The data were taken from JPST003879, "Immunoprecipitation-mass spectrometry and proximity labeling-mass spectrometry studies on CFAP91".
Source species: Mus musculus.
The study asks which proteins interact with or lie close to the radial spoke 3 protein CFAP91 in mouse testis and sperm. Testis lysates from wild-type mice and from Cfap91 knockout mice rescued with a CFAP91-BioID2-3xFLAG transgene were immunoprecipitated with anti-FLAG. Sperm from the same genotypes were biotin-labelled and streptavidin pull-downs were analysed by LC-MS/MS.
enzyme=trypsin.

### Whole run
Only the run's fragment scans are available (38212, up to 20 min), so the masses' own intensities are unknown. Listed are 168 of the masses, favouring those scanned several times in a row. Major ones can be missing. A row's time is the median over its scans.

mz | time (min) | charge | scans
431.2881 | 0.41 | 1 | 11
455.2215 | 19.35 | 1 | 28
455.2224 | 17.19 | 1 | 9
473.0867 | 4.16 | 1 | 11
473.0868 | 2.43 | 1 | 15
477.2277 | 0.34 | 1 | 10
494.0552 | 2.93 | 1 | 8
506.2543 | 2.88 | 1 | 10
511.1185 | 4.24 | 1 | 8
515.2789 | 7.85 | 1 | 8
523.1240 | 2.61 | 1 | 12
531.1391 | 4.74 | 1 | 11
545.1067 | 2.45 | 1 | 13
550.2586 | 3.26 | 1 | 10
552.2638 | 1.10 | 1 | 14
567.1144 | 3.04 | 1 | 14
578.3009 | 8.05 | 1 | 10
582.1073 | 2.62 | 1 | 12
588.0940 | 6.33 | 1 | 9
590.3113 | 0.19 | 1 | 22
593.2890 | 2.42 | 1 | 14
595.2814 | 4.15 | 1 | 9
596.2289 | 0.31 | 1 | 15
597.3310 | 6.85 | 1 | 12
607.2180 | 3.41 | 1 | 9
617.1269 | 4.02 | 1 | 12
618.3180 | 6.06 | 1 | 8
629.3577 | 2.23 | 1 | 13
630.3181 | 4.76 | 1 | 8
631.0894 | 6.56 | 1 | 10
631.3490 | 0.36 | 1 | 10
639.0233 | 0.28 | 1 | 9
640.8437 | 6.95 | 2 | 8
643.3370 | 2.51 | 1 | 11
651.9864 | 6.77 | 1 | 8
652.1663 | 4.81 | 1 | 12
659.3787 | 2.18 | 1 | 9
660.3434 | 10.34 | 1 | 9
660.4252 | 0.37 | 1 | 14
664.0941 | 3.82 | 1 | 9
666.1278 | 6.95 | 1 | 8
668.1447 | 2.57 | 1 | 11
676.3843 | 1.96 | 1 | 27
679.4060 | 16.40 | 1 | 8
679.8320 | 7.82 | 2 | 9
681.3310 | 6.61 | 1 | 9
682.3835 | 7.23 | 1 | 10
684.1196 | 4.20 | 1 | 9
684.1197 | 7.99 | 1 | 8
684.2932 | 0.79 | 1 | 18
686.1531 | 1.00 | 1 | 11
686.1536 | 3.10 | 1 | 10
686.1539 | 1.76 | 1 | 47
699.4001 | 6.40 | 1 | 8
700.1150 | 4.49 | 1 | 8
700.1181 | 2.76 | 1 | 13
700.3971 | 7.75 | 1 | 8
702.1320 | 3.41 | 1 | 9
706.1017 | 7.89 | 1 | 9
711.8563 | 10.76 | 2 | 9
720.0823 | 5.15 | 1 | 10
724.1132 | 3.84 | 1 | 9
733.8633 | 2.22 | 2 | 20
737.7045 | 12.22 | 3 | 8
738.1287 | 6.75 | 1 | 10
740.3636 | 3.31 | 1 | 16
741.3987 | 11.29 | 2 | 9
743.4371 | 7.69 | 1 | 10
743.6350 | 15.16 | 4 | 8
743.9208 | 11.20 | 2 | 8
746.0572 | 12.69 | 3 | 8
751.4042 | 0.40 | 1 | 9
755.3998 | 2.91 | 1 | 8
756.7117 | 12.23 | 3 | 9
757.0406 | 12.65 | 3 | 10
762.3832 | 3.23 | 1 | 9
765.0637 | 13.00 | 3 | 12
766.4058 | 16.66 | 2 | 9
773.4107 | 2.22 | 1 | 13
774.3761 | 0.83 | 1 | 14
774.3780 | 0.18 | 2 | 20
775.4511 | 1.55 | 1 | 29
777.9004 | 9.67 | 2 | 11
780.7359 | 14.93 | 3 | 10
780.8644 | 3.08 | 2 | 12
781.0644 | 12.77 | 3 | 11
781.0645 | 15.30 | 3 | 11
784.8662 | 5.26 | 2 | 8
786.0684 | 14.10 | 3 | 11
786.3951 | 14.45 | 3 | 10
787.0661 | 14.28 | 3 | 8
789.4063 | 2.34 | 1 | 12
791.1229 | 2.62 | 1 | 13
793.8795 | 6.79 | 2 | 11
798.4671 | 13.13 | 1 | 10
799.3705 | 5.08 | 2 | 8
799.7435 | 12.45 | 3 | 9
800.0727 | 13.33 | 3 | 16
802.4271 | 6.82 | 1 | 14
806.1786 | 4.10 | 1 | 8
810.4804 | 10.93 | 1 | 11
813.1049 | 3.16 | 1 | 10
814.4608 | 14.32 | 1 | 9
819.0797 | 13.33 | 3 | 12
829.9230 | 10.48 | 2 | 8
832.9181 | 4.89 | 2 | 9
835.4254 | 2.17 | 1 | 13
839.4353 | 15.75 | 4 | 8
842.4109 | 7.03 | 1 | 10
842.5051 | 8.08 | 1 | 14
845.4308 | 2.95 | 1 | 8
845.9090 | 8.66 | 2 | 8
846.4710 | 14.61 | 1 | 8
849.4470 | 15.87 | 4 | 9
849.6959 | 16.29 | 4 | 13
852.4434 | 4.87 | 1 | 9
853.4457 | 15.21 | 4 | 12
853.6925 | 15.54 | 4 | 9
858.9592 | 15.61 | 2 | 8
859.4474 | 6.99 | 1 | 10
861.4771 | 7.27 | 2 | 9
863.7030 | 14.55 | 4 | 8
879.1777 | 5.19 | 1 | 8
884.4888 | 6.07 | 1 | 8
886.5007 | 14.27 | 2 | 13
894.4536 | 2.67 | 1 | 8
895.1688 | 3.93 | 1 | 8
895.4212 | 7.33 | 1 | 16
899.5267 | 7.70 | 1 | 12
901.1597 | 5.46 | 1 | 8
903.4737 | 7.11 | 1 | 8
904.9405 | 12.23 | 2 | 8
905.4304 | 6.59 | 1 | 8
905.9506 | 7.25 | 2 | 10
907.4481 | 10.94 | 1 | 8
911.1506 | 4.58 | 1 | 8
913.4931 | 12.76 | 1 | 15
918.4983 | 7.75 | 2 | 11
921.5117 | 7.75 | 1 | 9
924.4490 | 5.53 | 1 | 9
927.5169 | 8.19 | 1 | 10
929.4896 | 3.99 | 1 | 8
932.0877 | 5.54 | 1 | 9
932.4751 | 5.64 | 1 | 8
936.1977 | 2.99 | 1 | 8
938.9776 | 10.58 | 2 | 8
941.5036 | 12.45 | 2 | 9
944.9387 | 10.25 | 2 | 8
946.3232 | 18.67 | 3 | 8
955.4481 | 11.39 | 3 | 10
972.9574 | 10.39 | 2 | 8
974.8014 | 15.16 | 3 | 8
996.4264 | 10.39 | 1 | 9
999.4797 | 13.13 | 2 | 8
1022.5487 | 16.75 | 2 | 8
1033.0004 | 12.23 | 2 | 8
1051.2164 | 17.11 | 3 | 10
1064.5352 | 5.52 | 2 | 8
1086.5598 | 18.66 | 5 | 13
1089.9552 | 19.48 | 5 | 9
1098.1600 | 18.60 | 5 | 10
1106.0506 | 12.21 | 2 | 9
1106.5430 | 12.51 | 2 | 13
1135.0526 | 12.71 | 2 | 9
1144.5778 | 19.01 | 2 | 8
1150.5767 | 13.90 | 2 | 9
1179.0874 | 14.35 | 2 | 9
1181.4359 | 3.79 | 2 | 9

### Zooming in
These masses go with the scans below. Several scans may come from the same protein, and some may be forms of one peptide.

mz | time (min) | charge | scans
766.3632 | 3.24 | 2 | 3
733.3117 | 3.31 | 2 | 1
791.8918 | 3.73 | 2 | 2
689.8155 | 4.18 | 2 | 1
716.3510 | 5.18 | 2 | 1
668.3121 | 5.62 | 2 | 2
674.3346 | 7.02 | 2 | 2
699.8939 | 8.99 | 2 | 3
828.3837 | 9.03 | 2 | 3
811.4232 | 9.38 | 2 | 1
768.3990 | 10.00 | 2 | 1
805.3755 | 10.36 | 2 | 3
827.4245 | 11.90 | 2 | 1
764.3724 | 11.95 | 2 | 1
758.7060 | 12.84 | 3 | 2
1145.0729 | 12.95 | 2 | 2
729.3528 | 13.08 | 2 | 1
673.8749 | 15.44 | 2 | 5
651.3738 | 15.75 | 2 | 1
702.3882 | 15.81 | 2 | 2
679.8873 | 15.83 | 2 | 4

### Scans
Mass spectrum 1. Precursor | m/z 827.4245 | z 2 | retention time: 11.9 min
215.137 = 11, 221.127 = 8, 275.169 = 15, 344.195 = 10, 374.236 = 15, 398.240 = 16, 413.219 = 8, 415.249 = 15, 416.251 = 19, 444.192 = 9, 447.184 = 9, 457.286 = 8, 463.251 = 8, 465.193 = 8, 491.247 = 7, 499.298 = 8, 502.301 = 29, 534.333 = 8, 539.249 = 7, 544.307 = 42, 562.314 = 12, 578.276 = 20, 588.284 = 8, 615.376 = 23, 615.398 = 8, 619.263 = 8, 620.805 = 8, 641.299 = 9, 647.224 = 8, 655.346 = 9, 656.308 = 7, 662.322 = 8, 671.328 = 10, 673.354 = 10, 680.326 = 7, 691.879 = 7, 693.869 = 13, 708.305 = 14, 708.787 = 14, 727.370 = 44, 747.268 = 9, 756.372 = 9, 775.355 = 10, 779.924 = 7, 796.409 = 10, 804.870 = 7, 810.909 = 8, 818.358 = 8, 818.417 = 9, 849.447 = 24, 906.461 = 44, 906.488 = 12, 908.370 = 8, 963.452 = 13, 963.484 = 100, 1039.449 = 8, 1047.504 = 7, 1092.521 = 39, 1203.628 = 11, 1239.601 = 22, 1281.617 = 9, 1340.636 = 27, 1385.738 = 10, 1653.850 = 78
Interpretation: SLITFEGGSM(+15.99)IQVQK
Est. probability: 99%
Other possibilities: n/a
From: Fatty acid-binding protein 9 (Fabp9, O08716)
Assigned peaks:
963.484: y9
727.370: y13(2+)
906.461: y8
544.307: b5-18
1092.521: y10
502.301: y4
1340.636: y12
849.447: y7
615.376: y5
1239.601: y11
374.236: y3
415.249: b4
275.169: y2
562.314: b5
215.137: int IT
673.354: b6-18
818.417: p-18(2+)
662.322: y12-17(2+)
1039.449: b10
491.247: int ITFE

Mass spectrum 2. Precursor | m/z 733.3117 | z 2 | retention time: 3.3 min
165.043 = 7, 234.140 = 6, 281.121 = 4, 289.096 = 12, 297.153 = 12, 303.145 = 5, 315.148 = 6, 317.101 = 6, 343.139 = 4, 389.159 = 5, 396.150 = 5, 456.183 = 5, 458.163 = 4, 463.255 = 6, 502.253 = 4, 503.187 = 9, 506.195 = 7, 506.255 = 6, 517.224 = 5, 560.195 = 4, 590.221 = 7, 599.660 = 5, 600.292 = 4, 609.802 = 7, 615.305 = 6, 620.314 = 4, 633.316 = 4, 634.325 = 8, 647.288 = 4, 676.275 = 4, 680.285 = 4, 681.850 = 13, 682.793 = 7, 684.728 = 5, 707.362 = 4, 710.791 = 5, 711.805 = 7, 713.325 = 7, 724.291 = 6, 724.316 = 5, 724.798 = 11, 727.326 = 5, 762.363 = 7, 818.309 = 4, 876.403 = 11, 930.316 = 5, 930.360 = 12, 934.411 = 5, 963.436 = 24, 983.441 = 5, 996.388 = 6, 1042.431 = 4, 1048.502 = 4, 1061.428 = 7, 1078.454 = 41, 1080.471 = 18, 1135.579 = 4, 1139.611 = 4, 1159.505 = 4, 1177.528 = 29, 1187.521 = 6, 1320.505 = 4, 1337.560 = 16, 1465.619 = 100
Interpretation: (+57.02)-AC(+57.02)VDSNENGDLSK
Est. probability: 90%
Other possibilities: n/a
From: Tripeptidyl-peptidase 2 (Tpp2, Q64514)
Assigned peaks:
1465.619: p
1078.454: y10
1177.528: y11
963.436: y9
1337.560: y12
289.096: b2
876.403: y8
724.798: p-17(2+)
503.187: b4
590.221: b5
1061.428: y10-17
762.363: y7
234.140: y2
615.305: y6-18
724.316: p-18(2+)
930.316: b8-17
502.253: y5-17
633.316: y6
1159.505: y11-18

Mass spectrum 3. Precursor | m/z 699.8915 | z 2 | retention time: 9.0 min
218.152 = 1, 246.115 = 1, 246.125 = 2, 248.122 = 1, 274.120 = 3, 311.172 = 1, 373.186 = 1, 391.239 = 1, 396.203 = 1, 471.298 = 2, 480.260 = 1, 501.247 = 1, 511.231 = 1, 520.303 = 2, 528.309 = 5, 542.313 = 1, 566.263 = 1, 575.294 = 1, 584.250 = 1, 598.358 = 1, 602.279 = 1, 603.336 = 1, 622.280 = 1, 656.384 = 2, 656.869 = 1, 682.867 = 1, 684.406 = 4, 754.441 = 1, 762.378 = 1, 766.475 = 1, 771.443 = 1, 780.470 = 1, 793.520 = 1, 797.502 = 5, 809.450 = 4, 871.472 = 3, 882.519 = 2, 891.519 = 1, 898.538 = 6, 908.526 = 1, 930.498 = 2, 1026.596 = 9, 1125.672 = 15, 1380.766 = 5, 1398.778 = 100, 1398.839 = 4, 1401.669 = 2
Interpretation: SWVQTLRPVNAK
Est. probability: 99%
Other possibilities: n/a
From: Tripeptidyl-peptidase 2 (Tpp2, Q64514)
Assigned peaks:
1398.778: p
1125.672: y10
1026.596: y9
898.538: y8
528.309: y5
797.502: y7
684.406: y6
274.120: b2
871.472: b7
246.125: a2
656.384: y11(2+)
373.186: b3
501.247: b4
311.172: int PVN
780.470: y7-17
218.152: y2

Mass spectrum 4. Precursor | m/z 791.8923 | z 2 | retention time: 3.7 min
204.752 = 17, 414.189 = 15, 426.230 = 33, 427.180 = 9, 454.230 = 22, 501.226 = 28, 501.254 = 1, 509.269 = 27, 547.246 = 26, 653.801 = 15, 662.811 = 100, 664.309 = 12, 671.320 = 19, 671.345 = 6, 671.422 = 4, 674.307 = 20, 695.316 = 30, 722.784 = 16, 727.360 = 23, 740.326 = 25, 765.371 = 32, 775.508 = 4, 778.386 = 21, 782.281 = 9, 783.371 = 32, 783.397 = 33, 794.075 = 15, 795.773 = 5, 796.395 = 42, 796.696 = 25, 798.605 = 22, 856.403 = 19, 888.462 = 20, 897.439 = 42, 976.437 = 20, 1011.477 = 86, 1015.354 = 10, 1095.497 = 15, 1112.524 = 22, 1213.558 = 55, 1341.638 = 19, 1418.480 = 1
Interpretation: LQQTTNTTSTQMTK
Est. probability: 90%
Other possibilities: n/a
From: IQ motif and ubiquitin-like domain-containing protein (Iqub, Q8CDK3)
Assigned peaks:
662.811: y12-17(2+)
1011.477: y9
1213.558: y11
897.439: y8
796.395: y7
783.371: p-17(2+)
454.230: b4-17
1112.524: y10
778.386: y7-18
1341.638: y12
671.320: y12(2+)
1095.497: y10-17

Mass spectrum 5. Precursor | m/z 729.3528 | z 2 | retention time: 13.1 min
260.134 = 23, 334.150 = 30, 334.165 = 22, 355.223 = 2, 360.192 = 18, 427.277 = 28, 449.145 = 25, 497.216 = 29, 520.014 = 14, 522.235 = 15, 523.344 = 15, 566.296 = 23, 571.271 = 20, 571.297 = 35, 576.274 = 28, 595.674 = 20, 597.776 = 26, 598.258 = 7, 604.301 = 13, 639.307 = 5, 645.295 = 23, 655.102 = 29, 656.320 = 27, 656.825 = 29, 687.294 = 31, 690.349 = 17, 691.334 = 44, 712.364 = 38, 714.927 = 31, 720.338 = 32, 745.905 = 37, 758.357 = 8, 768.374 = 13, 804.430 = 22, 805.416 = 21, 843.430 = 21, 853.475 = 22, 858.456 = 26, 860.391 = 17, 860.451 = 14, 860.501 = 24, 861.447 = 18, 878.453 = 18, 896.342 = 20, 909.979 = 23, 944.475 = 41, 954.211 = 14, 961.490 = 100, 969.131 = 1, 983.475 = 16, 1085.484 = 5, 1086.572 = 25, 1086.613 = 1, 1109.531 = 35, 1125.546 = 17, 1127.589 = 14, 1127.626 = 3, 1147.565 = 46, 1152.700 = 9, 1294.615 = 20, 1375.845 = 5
Interpretation: YFWTGLSDVQNK
Est. probability: 90%
Other possibilities: n/a
From: Macrophage mannose receptor 1 (Mrc1, Q61830)
Assigned peaks:
961.490: y9
1147.565: y10
944.475: y9-17
720.338: p-18(2+)
497.216: b3
843.430: y8-17
690.349: y6
860.451: y8
768.374: b6
598.258: b4
639.307: y11-17(2+)

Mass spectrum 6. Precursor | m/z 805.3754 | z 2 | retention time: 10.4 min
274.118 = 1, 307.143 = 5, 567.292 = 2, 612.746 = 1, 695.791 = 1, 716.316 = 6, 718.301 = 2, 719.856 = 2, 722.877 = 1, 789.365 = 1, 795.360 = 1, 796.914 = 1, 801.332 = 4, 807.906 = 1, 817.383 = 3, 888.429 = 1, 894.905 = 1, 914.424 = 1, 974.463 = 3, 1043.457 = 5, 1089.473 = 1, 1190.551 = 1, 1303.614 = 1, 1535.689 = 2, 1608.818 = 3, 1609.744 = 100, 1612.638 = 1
Interpretation: not identified

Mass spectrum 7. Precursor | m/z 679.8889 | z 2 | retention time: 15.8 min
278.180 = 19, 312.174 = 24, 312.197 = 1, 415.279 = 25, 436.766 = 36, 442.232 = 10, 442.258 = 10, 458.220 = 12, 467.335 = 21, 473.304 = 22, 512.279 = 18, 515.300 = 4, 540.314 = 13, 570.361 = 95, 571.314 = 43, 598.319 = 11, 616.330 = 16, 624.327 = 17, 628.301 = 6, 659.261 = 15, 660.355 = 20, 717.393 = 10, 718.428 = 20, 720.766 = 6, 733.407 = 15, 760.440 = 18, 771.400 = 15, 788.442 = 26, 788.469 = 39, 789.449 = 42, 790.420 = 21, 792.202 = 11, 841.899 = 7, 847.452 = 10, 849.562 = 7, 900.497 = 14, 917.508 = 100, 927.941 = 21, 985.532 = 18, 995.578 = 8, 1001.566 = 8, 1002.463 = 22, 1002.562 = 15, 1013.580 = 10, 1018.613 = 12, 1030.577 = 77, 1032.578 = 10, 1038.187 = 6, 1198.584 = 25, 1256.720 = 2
Interpretation: (+57.02)-GTLIEAFPVLGGK
Est. probability: 70%
Other possibilities: other (prob. 30%)
From: Tripeptidyl-peptidase 2 (Tpp2, Q64514), if the peptide is right
Assigned peaks:
917.508: y9
570.361: y6
1030.577: y10
571.314: b5
788.469: y8
473.304: y5
985.532: b9
624.327: b6-18
771.400: b7-18
900.497: y9-17
1013.580: y10-17
442.258: b4

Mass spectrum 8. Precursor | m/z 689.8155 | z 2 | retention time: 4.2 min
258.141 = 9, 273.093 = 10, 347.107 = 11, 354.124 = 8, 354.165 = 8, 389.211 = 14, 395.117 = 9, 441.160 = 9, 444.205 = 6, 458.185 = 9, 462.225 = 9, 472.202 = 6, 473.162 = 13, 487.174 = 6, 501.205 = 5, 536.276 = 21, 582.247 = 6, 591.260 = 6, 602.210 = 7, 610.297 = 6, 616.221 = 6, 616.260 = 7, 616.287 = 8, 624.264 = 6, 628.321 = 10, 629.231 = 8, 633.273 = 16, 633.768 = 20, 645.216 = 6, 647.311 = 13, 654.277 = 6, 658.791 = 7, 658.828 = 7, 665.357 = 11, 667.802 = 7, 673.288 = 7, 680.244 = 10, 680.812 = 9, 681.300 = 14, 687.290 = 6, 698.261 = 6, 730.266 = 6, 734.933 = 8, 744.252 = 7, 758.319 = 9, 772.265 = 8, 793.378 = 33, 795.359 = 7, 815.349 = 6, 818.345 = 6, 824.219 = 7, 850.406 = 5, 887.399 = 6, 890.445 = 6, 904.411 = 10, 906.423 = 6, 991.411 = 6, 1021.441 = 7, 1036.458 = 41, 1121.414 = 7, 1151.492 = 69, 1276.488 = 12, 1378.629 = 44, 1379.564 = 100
Interpretation: INDDQEQFNQK
Est. probability: 99%
Other possibilities: n/a
From: Phosphatidylethanolamine-binding protein 4 (Pebp4, Q9D9G2)
Assigned peaks:
1151.492: y9
1036.458: y8
793.378: y6
536.276: y4
633.768: y10(2+) 13C
633.273: y10(2+)
681.300: p-17(2+)
389.211: y3
647.311: y5-17
473.162: int NDDQ
904.411: y7-17
258.141: y2-17
458.185: b4
680.812: p-18(2+)
441.160: b4-17
624.264: y10-18(2+)
698.261: b6-17

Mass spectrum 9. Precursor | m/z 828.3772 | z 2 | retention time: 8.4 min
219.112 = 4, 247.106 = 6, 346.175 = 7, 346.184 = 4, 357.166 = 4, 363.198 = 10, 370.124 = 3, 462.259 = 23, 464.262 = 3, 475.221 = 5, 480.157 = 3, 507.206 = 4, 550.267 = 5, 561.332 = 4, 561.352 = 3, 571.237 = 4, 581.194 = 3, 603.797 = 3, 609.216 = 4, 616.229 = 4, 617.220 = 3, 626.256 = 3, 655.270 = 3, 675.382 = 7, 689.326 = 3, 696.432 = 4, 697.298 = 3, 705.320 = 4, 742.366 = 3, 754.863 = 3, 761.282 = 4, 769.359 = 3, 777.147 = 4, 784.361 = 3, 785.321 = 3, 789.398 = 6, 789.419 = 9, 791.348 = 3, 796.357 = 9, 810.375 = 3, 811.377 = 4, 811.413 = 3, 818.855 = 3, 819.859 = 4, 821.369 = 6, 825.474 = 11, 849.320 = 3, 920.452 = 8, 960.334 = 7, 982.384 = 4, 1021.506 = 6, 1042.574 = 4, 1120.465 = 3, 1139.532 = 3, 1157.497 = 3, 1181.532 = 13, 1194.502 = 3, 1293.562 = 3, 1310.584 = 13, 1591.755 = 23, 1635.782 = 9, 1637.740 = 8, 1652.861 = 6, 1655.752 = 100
Interpretation: M(+15.99)VVEC(+57.02)TMNNVVSTR
Est. probability: 99%
Other possibilities: n/a
From: Fatty acid-binding protein 9 (Fabp9, O08716)
Assigned peaks:
1655.752: p
462.259: y4
1310.584: y11
1181.532: y10
363.198: y3
789.419: y7
920.452: y8
675.382: y6
346.175: y3-17
1021.506: y9
475.221: b4
219.112: a2
346.184: b3
561.332: y5
819.859: p-17(2+)
705.320: y12(2+)
1194.502: b10
754.863: y13(2+)
1293.562: b11
849.320: b7-18

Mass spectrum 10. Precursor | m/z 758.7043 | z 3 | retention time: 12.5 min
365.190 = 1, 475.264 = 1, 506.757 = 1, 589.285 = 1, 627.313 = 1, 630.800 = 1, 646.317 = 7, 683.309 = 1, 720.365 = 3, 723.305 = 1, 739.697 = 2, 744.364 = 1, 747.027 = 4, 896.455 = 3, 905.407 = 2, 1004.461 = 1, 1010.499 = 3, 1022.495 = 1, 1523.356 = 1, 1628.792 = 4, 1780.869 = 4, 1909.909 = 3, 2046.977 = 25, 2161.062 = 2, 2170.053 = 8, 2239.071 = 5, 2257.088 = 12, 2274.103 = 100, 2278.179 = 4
Interpretation: NLHEDNLSVIENHLGDLEGR
Est. probability: 40%
Other possibilities: other (prob. 60%)
Assigned peaks:
2274.103: p
2046.977: y18
646.317: y6
1780.869: y16
1628.792: b14
1010.499: y9
1909.909: y17
896.455: y8
905.407: b8-18
1004.461: b9-18
723.305: b6
365.190: b3
1022.495: b9
589.285: y5

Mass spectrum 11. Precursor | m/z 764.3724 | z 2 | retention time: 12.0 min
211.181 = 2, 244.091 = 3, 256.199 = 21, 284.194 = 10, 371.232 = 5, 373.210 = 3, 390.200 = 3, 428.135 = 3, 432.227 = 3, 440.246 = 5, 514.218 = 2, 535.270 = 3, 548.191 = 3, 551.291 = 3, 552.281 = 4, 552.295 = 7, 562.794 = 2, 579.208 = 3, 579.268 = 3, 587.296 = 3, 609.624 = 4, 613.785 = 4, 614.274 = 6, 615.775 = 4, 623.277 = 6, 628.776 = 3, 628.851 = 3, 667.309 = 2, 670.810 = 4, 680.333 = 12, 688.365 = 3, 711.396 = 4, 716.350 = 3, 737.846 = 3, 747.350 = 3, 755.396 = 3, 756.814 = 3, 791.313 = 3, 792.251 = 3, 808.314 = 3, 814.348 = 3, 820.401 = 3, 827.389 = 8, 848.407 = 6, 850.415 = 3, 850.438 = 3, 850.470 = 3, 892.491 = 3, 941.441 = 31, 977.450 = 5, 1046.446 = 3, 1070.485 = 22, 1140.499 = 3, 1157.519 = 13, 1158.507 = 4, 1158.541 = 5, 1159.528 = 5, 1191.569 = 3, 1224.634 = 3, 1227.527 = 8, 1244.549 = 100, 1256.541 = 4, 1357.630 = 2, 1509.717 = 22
Interpretation: (+57.02)-LISSENFENYVR
Est. probability: 80%
Other possibilities: other (prob. 20%)
From: Fatty acid-binding protein 9 (Fabp9, O08716), if the peptide is right
Assigned peaks:
1244.549: y10
941.441: y7
1070.485: y8
256.199: a2
1157.519: y9
680.333: y5
284.194: b2
827.389: y6
1227.527: y10-17
614.274: y10-17(2+)
848.407: b7
977.450: b8
371.232: b3
440.246: b4-18
670.810: y11-17(2+)
551.291: y4
1140.499: y9-17
244.091: int EN
587.296: b5
579.268: y9(2+)
1357.630: y11

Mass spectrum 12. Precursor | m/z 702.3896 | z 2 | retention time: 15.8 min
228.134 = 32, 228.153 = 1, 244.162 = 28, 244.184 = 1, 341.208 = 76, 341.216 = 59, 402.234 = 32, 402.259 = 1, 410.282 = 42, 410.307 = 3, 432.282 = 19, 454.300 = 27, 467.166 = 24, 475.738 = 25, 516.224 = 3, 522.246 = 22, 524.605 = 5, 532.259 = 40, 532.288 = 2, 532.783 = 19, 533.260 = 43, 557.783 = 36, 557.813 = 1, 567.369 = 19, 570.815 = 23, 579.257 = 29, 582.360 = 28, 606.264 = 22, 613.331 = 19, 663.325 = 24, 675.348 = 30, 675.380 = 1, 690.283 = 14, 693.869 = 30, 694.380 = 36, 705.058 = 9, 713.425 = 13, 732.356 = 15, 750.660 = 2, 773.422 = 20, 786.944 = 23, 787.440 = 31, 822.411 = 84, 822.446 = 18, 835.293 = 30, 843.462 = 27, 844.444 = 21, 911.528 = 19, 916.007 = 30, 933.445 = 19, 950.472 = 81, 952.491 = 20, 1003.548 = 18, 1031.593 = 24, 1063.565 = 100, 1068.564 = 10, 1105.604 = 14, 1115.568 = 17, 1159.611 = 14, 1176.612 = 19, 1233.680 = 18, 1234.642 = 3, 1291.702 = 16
Interpretation: (+57.02)-IGLIQFC(+57.02)LSAPK
Est. probability: 85%
Other possibilities: other (prob. 15%)
From: T-complex protein 1 subunit delta (Cct4, P80315)
Assigned peaks:
1063.565: y9
822.411: y7
950.472: y8
341.216: b3
228.134: b2
402.234: y4
693.869: p-17(2+)
675.348: y6
244.162: y2
582.360: b5
454.300: b4
475.738: y8(2+)
933.445: y8-17
1233.680: y11
1159.611: y10-17
532.288: y9(2+)

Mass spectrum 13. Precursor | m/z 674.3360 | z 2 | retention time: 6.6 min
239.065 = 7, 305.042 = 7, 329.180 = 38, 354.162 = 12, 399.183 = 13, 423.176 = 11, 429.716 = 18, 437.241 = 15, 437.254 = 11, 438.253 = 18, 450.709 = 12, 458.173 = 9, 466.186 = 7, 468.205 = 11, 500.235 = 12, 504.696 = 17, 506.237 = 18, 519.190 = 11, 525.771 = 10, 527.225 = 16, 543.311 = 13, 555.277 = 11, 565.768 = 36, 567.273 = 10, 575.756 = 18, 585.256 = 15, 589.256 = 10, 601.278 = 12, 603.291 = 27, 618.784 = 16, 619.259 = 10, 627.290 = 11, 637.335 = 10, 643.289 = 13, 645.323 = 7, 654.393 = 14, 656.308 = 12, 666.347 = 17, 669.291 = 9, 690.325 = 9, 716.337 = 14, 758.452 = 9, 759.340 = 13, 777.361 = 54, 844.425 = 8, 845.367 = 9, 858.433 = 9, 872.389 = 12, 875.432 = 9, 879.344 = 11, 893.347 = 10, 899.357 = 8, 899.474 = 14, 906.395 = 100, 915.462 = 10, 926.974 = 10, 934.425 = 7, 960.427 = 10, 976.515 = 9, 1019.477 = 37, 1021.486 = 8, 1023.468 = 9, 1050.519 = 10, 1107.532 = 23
Interpretation: SLQLESSPTEEK
Est. probability: 99%
Other possibilities: n/a
From: Kinesin-like protein KIF27 (Kif27, Q7M6Z4)
Assigned peaks:
906.395: y8
777.361: y7
329.180: b3
1019.477: y9
565.768: y10-17(2+)
603.291: y5
506.237: y4
759.340: y7-18
690.325: y6

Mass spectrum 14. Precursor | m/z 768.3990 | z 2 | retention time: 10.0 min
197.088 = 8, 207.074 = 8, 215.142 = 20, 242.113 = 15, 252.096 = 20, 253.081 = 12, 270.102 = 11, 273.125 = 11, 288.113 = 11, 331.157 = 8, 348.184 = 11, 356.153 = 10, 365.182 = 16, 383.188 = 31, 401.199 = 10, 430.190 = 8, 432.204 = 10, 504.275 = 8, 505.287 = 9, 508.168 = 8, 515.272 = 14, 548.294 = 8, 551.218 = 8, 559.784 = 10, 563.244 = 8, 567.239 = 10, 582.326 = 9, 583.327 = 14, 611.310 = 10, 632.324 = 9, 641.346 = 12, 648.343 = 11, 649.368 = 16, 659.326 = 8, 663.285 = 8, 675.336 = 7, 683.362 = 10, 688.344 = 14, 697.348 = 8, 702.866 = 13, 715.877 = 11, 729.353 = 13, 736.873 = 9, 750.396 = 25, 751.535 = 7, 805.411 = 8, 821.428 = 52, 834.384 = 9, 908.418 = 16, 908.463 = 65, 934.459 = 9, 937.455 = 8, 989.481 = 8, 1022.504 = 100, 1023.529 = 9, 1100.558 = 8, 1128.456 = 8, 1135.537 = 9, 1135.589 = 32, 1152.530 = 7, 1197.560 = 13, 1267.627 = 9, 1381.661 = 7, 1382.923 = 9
Interpretation: (+57.02)-ETLLNSATTSLNSK
Est. probability: 70%
Other possibilities: other (prob. 30%)
From: T-complex protein 1 subunit delta (Cct4, P80315), if the peptide is right
Assigned peaks:
1022.504: y10
908.463: y9
821.428: y8
1135.589: y11
383.188: b3-18
750.396: y7
288.113: b2
348.184: y3
270.102: b2-18
401.199: b3
559.784: y11-17(2+)
611.310: b5-17
632.324: y6-17
697.348: b6-18
548.294: y5
331.157: y3-17

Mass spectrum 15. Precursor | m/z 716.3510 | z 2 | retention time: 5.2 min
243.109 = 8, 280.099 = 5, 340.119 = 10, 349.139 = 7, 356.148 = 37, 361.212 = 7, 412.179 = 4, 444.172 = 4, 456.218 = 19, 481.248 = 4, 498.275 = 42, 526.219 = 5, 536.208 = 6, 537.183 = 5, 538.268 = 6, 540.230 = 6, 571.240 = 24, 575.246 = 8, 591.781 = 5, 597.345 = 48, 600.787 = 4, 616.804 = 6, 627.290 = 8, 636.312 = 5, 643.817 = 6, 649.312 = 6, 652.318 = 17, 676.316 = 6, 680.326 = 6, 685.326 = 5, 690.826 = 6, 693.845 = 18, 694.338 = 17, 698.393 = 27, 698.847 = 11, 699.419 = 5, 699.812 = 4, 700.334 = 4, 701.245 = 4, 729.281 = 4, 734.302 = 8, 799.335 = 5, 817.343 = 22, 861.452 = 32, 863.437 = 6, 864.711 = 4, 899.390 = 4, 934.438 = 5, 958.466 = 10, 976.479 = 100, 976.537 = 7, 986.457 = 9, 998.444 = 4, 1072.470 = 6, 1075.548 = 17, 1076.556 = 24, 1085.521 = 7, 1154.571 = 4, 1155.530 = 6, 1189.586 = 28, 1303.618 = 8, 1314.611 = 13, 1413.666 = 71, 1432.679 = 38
Interpretation: (+57.02)-ANNVDYTVHSVR
Est. probability: 85%
Other possibilities: other (prob. 15%)
From: Tripeptidyl-peptidase 2 (Tpp2, Q64514)
Assigned peaks:
976.479: y8
597.345: y5
498.275: y4
861.452: y7
1189.586: y10
698.393: y6
571.240: b5
817.343: b7-18
456.218: b4
1075.548: y9
652.318: y11(2+)
958.466: y8-18
340.119: b3-17
243.109: b2
1303.618: y11
734.302: b6
361.212: y3
538.268: y9(2+)
643.817: y11-17(2+)
481.248: y4-17

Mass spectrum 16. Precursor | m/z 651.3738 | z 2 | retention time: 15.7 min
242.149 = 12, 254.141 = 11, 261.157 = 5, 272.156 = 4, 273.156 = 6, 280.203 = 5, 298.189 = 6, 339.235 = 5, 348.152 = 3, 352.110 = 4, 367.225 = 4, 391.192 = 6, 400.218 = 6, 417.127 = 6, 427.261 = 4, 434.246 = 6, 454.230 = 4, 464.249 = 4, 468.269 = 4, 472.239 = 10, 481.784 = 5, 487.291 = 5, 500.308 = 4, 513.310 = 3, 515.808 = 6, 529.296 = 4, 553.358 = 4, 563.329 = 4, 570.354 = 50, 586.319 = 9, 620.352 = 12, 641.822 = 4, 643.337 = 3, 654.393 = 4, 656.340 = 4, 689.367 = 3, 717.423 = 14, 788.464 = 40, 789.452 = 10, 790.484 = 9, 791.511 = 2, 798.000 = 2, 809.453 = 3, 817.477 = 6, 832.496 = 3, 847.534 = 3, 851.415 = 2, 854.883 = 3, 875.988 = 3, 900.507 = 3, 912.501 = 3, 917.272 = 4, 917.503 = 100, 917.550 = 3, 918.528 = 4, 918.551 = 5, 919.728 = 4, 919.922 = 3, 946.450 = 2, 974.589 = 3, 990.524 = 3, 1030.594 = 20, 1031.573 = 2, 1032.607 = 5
Interpretation: GTLIEAFPVLGGK
Est. probability: 99%
Other possibilities: n/a
From: Tripeptidyl-peptidase 2 (Tpp2, Q64514)
Assigned peaks:
917.503: y9
570.354: y6
788.464: y8
1030.594: y10
717.423: y7
515.808: y10(2+)
261.157: y3
272.156: b3
563.329: y11-18(2+)
348.152: int EAF

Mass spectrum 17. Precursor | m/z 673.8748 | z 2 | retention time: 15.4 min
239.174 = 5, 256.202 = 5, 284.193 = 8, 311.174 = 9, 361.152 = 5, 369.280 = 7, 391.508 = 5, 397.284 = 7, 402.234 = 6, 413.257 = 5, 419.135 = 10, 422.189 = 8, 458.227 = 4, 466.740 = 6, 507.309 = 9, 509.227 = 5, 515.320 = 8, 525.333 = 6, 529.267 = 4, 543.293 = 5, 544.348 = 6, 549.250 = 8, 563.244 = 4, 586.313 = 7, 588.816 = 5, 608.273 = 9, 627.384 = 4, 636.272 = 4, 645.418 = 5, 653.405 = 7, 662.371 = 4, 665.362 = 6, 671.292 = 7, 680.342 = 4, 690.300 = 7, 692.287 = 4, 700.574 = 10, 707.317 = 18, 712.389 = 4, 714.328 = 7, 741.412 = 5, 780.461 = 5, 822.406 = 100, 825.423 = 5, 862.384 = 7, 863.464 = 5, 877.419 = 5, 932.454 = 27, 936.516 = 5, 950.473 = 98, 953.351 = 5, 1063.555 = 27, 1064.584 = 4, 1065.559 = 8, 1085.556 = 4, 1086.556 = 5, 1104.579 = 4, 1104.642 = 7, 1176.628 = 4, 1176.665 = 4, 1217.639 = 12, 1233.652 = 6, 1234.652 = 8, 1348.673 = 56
Compared with scan 12, the neutral mass is about 57.03 Da lighter. Recurring here: scan 12's y4, y7, y8, y9 and y11. Moved by the same mass: that scan's b3 to 284.193, b5 to 525.333.
Interpretation: IGLIQFC(+57.02)LSAPK
Est. probability: 99%
Other possibilities: n/a
From: T-complex protein 1 subunit delta (Cct4, P80315)
Assigned peaks:
822.406: y7
950.473: y8
1063.555: y9
932.454: y8-18
515.320: y5
1234.652: y11 13C
284.193: b3
369.280: a4
397.284: b4
466.740: y8-18(2+)
665.362: p-17(2+)
525.333: b5
1233.652: y11
402.234: y4
1086.556: b10-17
588.816: y10(2+)
361.152: int C(+57.02)LS
256.202: a3
1176.628: y10
1085.556: b10-18

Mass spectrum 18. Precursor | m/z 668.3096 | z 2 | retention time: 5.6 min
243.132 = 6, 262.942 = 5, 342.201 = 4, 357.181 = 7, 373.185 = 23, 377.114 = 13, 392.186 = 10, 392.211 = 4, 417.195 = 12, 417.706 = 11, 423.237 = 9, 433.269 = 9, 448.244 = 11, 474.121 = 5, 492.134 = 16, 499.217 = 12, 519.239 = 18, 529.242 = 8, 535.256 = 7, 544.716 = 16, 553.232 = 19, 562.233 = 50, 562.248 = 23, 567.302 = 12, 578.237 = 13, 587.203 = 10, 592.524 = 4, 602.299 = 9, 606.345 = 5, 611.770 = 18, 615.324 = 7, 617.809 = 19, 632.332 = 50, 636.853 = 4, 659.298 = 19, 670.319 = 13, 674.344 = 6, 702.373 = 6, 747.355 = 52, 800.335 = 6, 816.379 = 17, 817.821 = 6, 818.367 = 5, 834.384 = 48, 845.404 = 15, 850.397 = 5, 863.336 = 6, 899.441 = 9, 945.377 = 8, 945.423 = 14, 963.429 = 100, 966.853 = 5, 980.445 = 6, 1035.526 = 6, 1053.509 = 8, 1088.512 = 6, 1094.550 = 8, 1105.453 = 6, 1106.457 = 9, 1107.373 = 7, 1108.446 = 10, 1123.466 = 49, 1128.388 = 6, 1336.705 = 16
Interpretation: LVC(+57.02)ESDIQESR
Est. probability: 99%
Other possibilities: n/a
From: Gametocyte-specific factor 1-like (Gtsf1l, Q9CWD0)
Assigned peaks:
963.429: y8
747.355: y6
632.332: y5
562.233: y9(2+)
1123.466: y9
834.384: y7
373.185: b3
659.298: p-18(2+)
553.232: y9-18(2+)
519.239: y4
611.770: y10(2+)
816.379: y7-18
492.134: int C(+57.02)ESD
945.423: b8
417.706: y7(2+)
1106.457: y9-17
1105.453: y9-18

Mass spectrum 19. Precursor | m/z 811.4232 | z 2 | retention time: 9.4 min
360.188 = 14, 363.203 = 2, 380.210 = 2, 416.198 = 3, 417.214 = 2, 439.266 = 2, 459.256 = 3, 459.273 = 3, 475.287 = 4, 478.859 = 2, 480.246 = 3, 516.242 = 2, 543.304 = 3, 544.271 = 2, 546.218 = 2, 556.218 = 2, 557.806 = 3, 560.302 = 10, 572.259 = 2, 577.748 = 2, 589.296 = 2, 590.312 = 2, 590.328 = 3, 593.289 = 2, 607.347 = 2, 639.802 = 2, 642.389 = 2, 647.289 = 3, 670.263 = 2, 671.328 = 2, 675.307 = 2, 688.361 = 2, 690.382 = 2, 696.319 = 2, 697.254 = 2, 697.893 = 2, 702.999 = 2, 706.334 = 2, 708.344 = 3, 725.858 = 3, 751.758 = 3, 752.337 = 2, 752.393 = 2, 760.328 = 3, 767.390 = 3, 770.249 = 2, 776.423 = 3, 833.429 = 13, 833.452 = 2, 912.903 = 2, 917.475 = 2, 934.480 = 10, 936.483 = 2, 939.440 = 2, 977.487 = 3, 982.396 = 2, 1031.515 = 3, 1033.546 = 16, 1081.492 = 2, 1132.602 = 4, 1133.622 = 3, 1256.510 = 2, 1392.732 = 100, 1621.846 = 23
Interpretation: (+57.02)-TAPYVVTGSVDQTVK
Est. probability: 65%
Other possibilities: other (prob. 35%)
From: Platelet-activating factor acetylhydrolase IB subunit beta (Pafah1b1, P63005), if the peptide is right
Assigned peaks:
1392.732: y13
1621.846: p
1033.546: y10
360.188: int PYV
833.429: y8
934.480: y9
560.302: int PYVVT
1132.602: y11
475.287: y4
459.256: int PYVV
557.806: y11-18(2+)
776.423: y7
589.296: b5
417.214: y8(2+)
590.312: y5
688.361: b6

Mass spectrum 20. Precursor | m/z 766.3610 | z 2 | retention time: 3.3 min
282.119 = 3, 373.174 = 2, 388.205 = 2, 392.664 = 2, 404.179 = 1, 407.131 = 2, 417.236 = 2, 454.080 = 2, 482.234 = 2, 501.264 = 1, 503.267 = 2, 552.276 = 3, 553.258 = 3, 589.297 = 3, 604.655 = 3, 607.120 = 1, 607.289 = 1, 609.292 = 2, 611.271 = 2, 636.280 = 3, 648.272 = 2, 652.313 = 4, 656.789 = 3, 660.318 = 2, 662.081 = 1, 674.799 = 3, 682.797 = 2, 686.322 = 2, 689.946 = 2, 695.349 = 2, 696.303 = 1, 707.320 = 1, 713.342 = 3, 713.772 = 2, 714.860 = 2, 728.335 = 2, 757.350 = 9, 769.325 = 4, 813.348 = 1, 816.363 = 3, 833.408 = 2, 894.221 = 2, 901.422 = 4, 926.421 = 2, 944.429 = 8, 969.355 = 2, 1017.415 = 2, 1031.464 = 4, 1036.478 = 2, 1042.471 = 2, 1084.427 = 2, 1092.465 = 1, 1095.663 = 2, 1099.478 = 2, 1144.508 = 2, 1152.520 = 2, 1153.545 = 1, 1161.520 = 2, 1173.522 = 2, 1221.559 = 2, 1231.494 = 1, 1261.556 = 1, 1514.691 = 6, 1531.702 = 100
Interpretation: LASTQSPSEDQPGSK
Est. probability: 90%
Other possibilities: n/a
From: Centrosomal P4.1-associated protein (Cpap, Q569L8)
Assigned peaks:
757.350: p-18(2+)
944.429: y9
901.422: b9
1031.464: y10
926.421: y9-18
1144.508: b11
501.264: b5

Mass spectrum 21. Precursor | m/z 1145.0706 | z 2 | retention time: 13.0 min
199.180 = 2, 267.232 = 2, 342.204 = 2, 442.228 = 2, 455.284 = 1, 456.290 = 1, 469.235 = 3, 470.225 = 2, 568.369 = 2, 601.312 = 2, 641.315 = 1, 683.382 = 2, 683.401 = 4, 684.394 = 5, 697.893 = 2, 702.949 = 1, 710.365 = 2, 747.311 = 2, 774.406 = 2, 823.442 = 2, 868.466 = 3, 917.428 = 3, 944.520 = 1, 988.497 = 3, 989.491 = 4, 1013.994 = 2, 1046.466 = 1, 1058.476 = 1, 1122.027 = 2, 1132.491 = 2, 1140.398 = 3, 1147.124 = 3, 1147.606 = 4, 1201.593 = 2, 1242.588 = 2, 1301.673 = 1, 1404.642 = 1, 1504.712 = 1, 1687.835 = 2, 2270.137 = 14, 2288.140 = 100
Interpretation: IIDIIDTTGSGDVNTATEVEPK at M+1
Est. probability: 75%
Other possibilities: IIDIIDTTGSGDVN(+0.98)TATEVEPK (prob. 10%); other (prob. 15%)
Either deamidation, or the instrument picked a heavier isotope.
From: Tripeptidyl-peptidase 2 (Tpp2, Q64514)
Assigned peaks (best match):
2288.140: p
989.491: y9 13C
683.401: b6
917.428: y18(2+)
988.497: y9
1687.835: b17
342.204: b3
1242.588: y12-17
199.180: a2
601.312: y5
568.369: b5
1201.593: b12
1504.712: y15
455.284: b4

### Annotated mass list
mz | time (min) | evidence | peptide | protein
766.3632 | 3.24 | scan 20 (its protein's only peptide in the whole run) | LASTQSPSEDQPGSK | Cpap (rests on one peptide)
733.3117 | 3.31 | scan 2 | (+57.02)-AC(+57.02)VDSNENGDLSK | Tpp2
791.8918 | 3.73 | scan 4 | LQQTTNTTSTQMTK | Iqub
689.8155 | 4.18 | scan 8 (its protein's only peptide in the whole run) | INDDQEQFNQK | Pebp4 (rests on one peptide)
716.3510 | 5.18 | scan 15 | (+57.02)-ANNVDYTVHSVR | Tpp2
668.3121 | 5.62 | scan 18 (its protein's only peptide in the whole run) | LVC(+57.02)ESDIQESR | Gtsf1l (rests on one peptide)
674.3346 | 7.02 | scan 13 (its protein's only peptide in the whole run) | SLQLESSPTEEK | Kif27 (rests on one peptide)
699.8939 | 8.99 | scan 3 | SWVQTLRPVNAK | Tpp2
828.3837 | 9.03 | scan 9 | M(+15.99)VVEC(+57.02)TMNNVVSTR | Fabp9
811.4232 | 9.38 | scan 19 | (+57.02)-TAPYVVTGSVDQTVK (uncertain) | Pafah1b1, if the peptide is right
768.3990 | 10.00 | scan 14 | (+57.02)-ETLLNSATTSLNSK (uncertain) | Cct4, if the peptide is right
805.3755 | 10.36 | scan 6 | unassigned | -
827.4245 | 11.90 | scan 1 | SLITFEGGSM(+15.99)IQVQK | Fabp9
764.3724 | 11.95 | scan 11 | (+57.02)-LISSENFENYVR (uncertain) | Fabp9, if the peptide is right
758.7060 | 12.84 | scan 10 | NLHEDNLSVIENHLGDLEGR (only a guess) | -
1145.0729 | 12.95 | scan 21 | IIDIIDTTGSGDVNTATEVEPK at M+1 (uncertain) | Tpp2
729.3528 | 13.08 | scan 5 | YFWTGLSDVQNK | Mrc1
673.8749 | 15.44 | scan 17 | IGLIQFC(+57.02)LSAPK | Cct4
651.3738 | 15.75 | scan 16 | GTLIEAFPVLGGK | Tpp2
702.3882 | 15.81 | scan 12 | (+57.02)-IGLIQFC(+57.02)LSAPK | Cct4
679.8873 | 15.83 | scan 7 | (+57.02)-GTLIEAFPVLGGK (uncertain) | Tpp2, if the peptide is right

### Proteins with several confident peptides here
- Scans 1 and 9: 2 peptides of Fatty acid-binding protein 9 (Fabp9, O08716). These scans cover residues 83-97 and 114-127 of its 132 residues. Scan 11 may belong here too.
- Scans 2, 3, 15, 16 and 21: 5 peptides of Tripeptidyl-peptidase 2 (Tpp2, Q64514). These scans cover residues 64-85, 208-220, 468-479, 716-728 and 792-803 of its 1262 residues. Scan 7 may belong here too.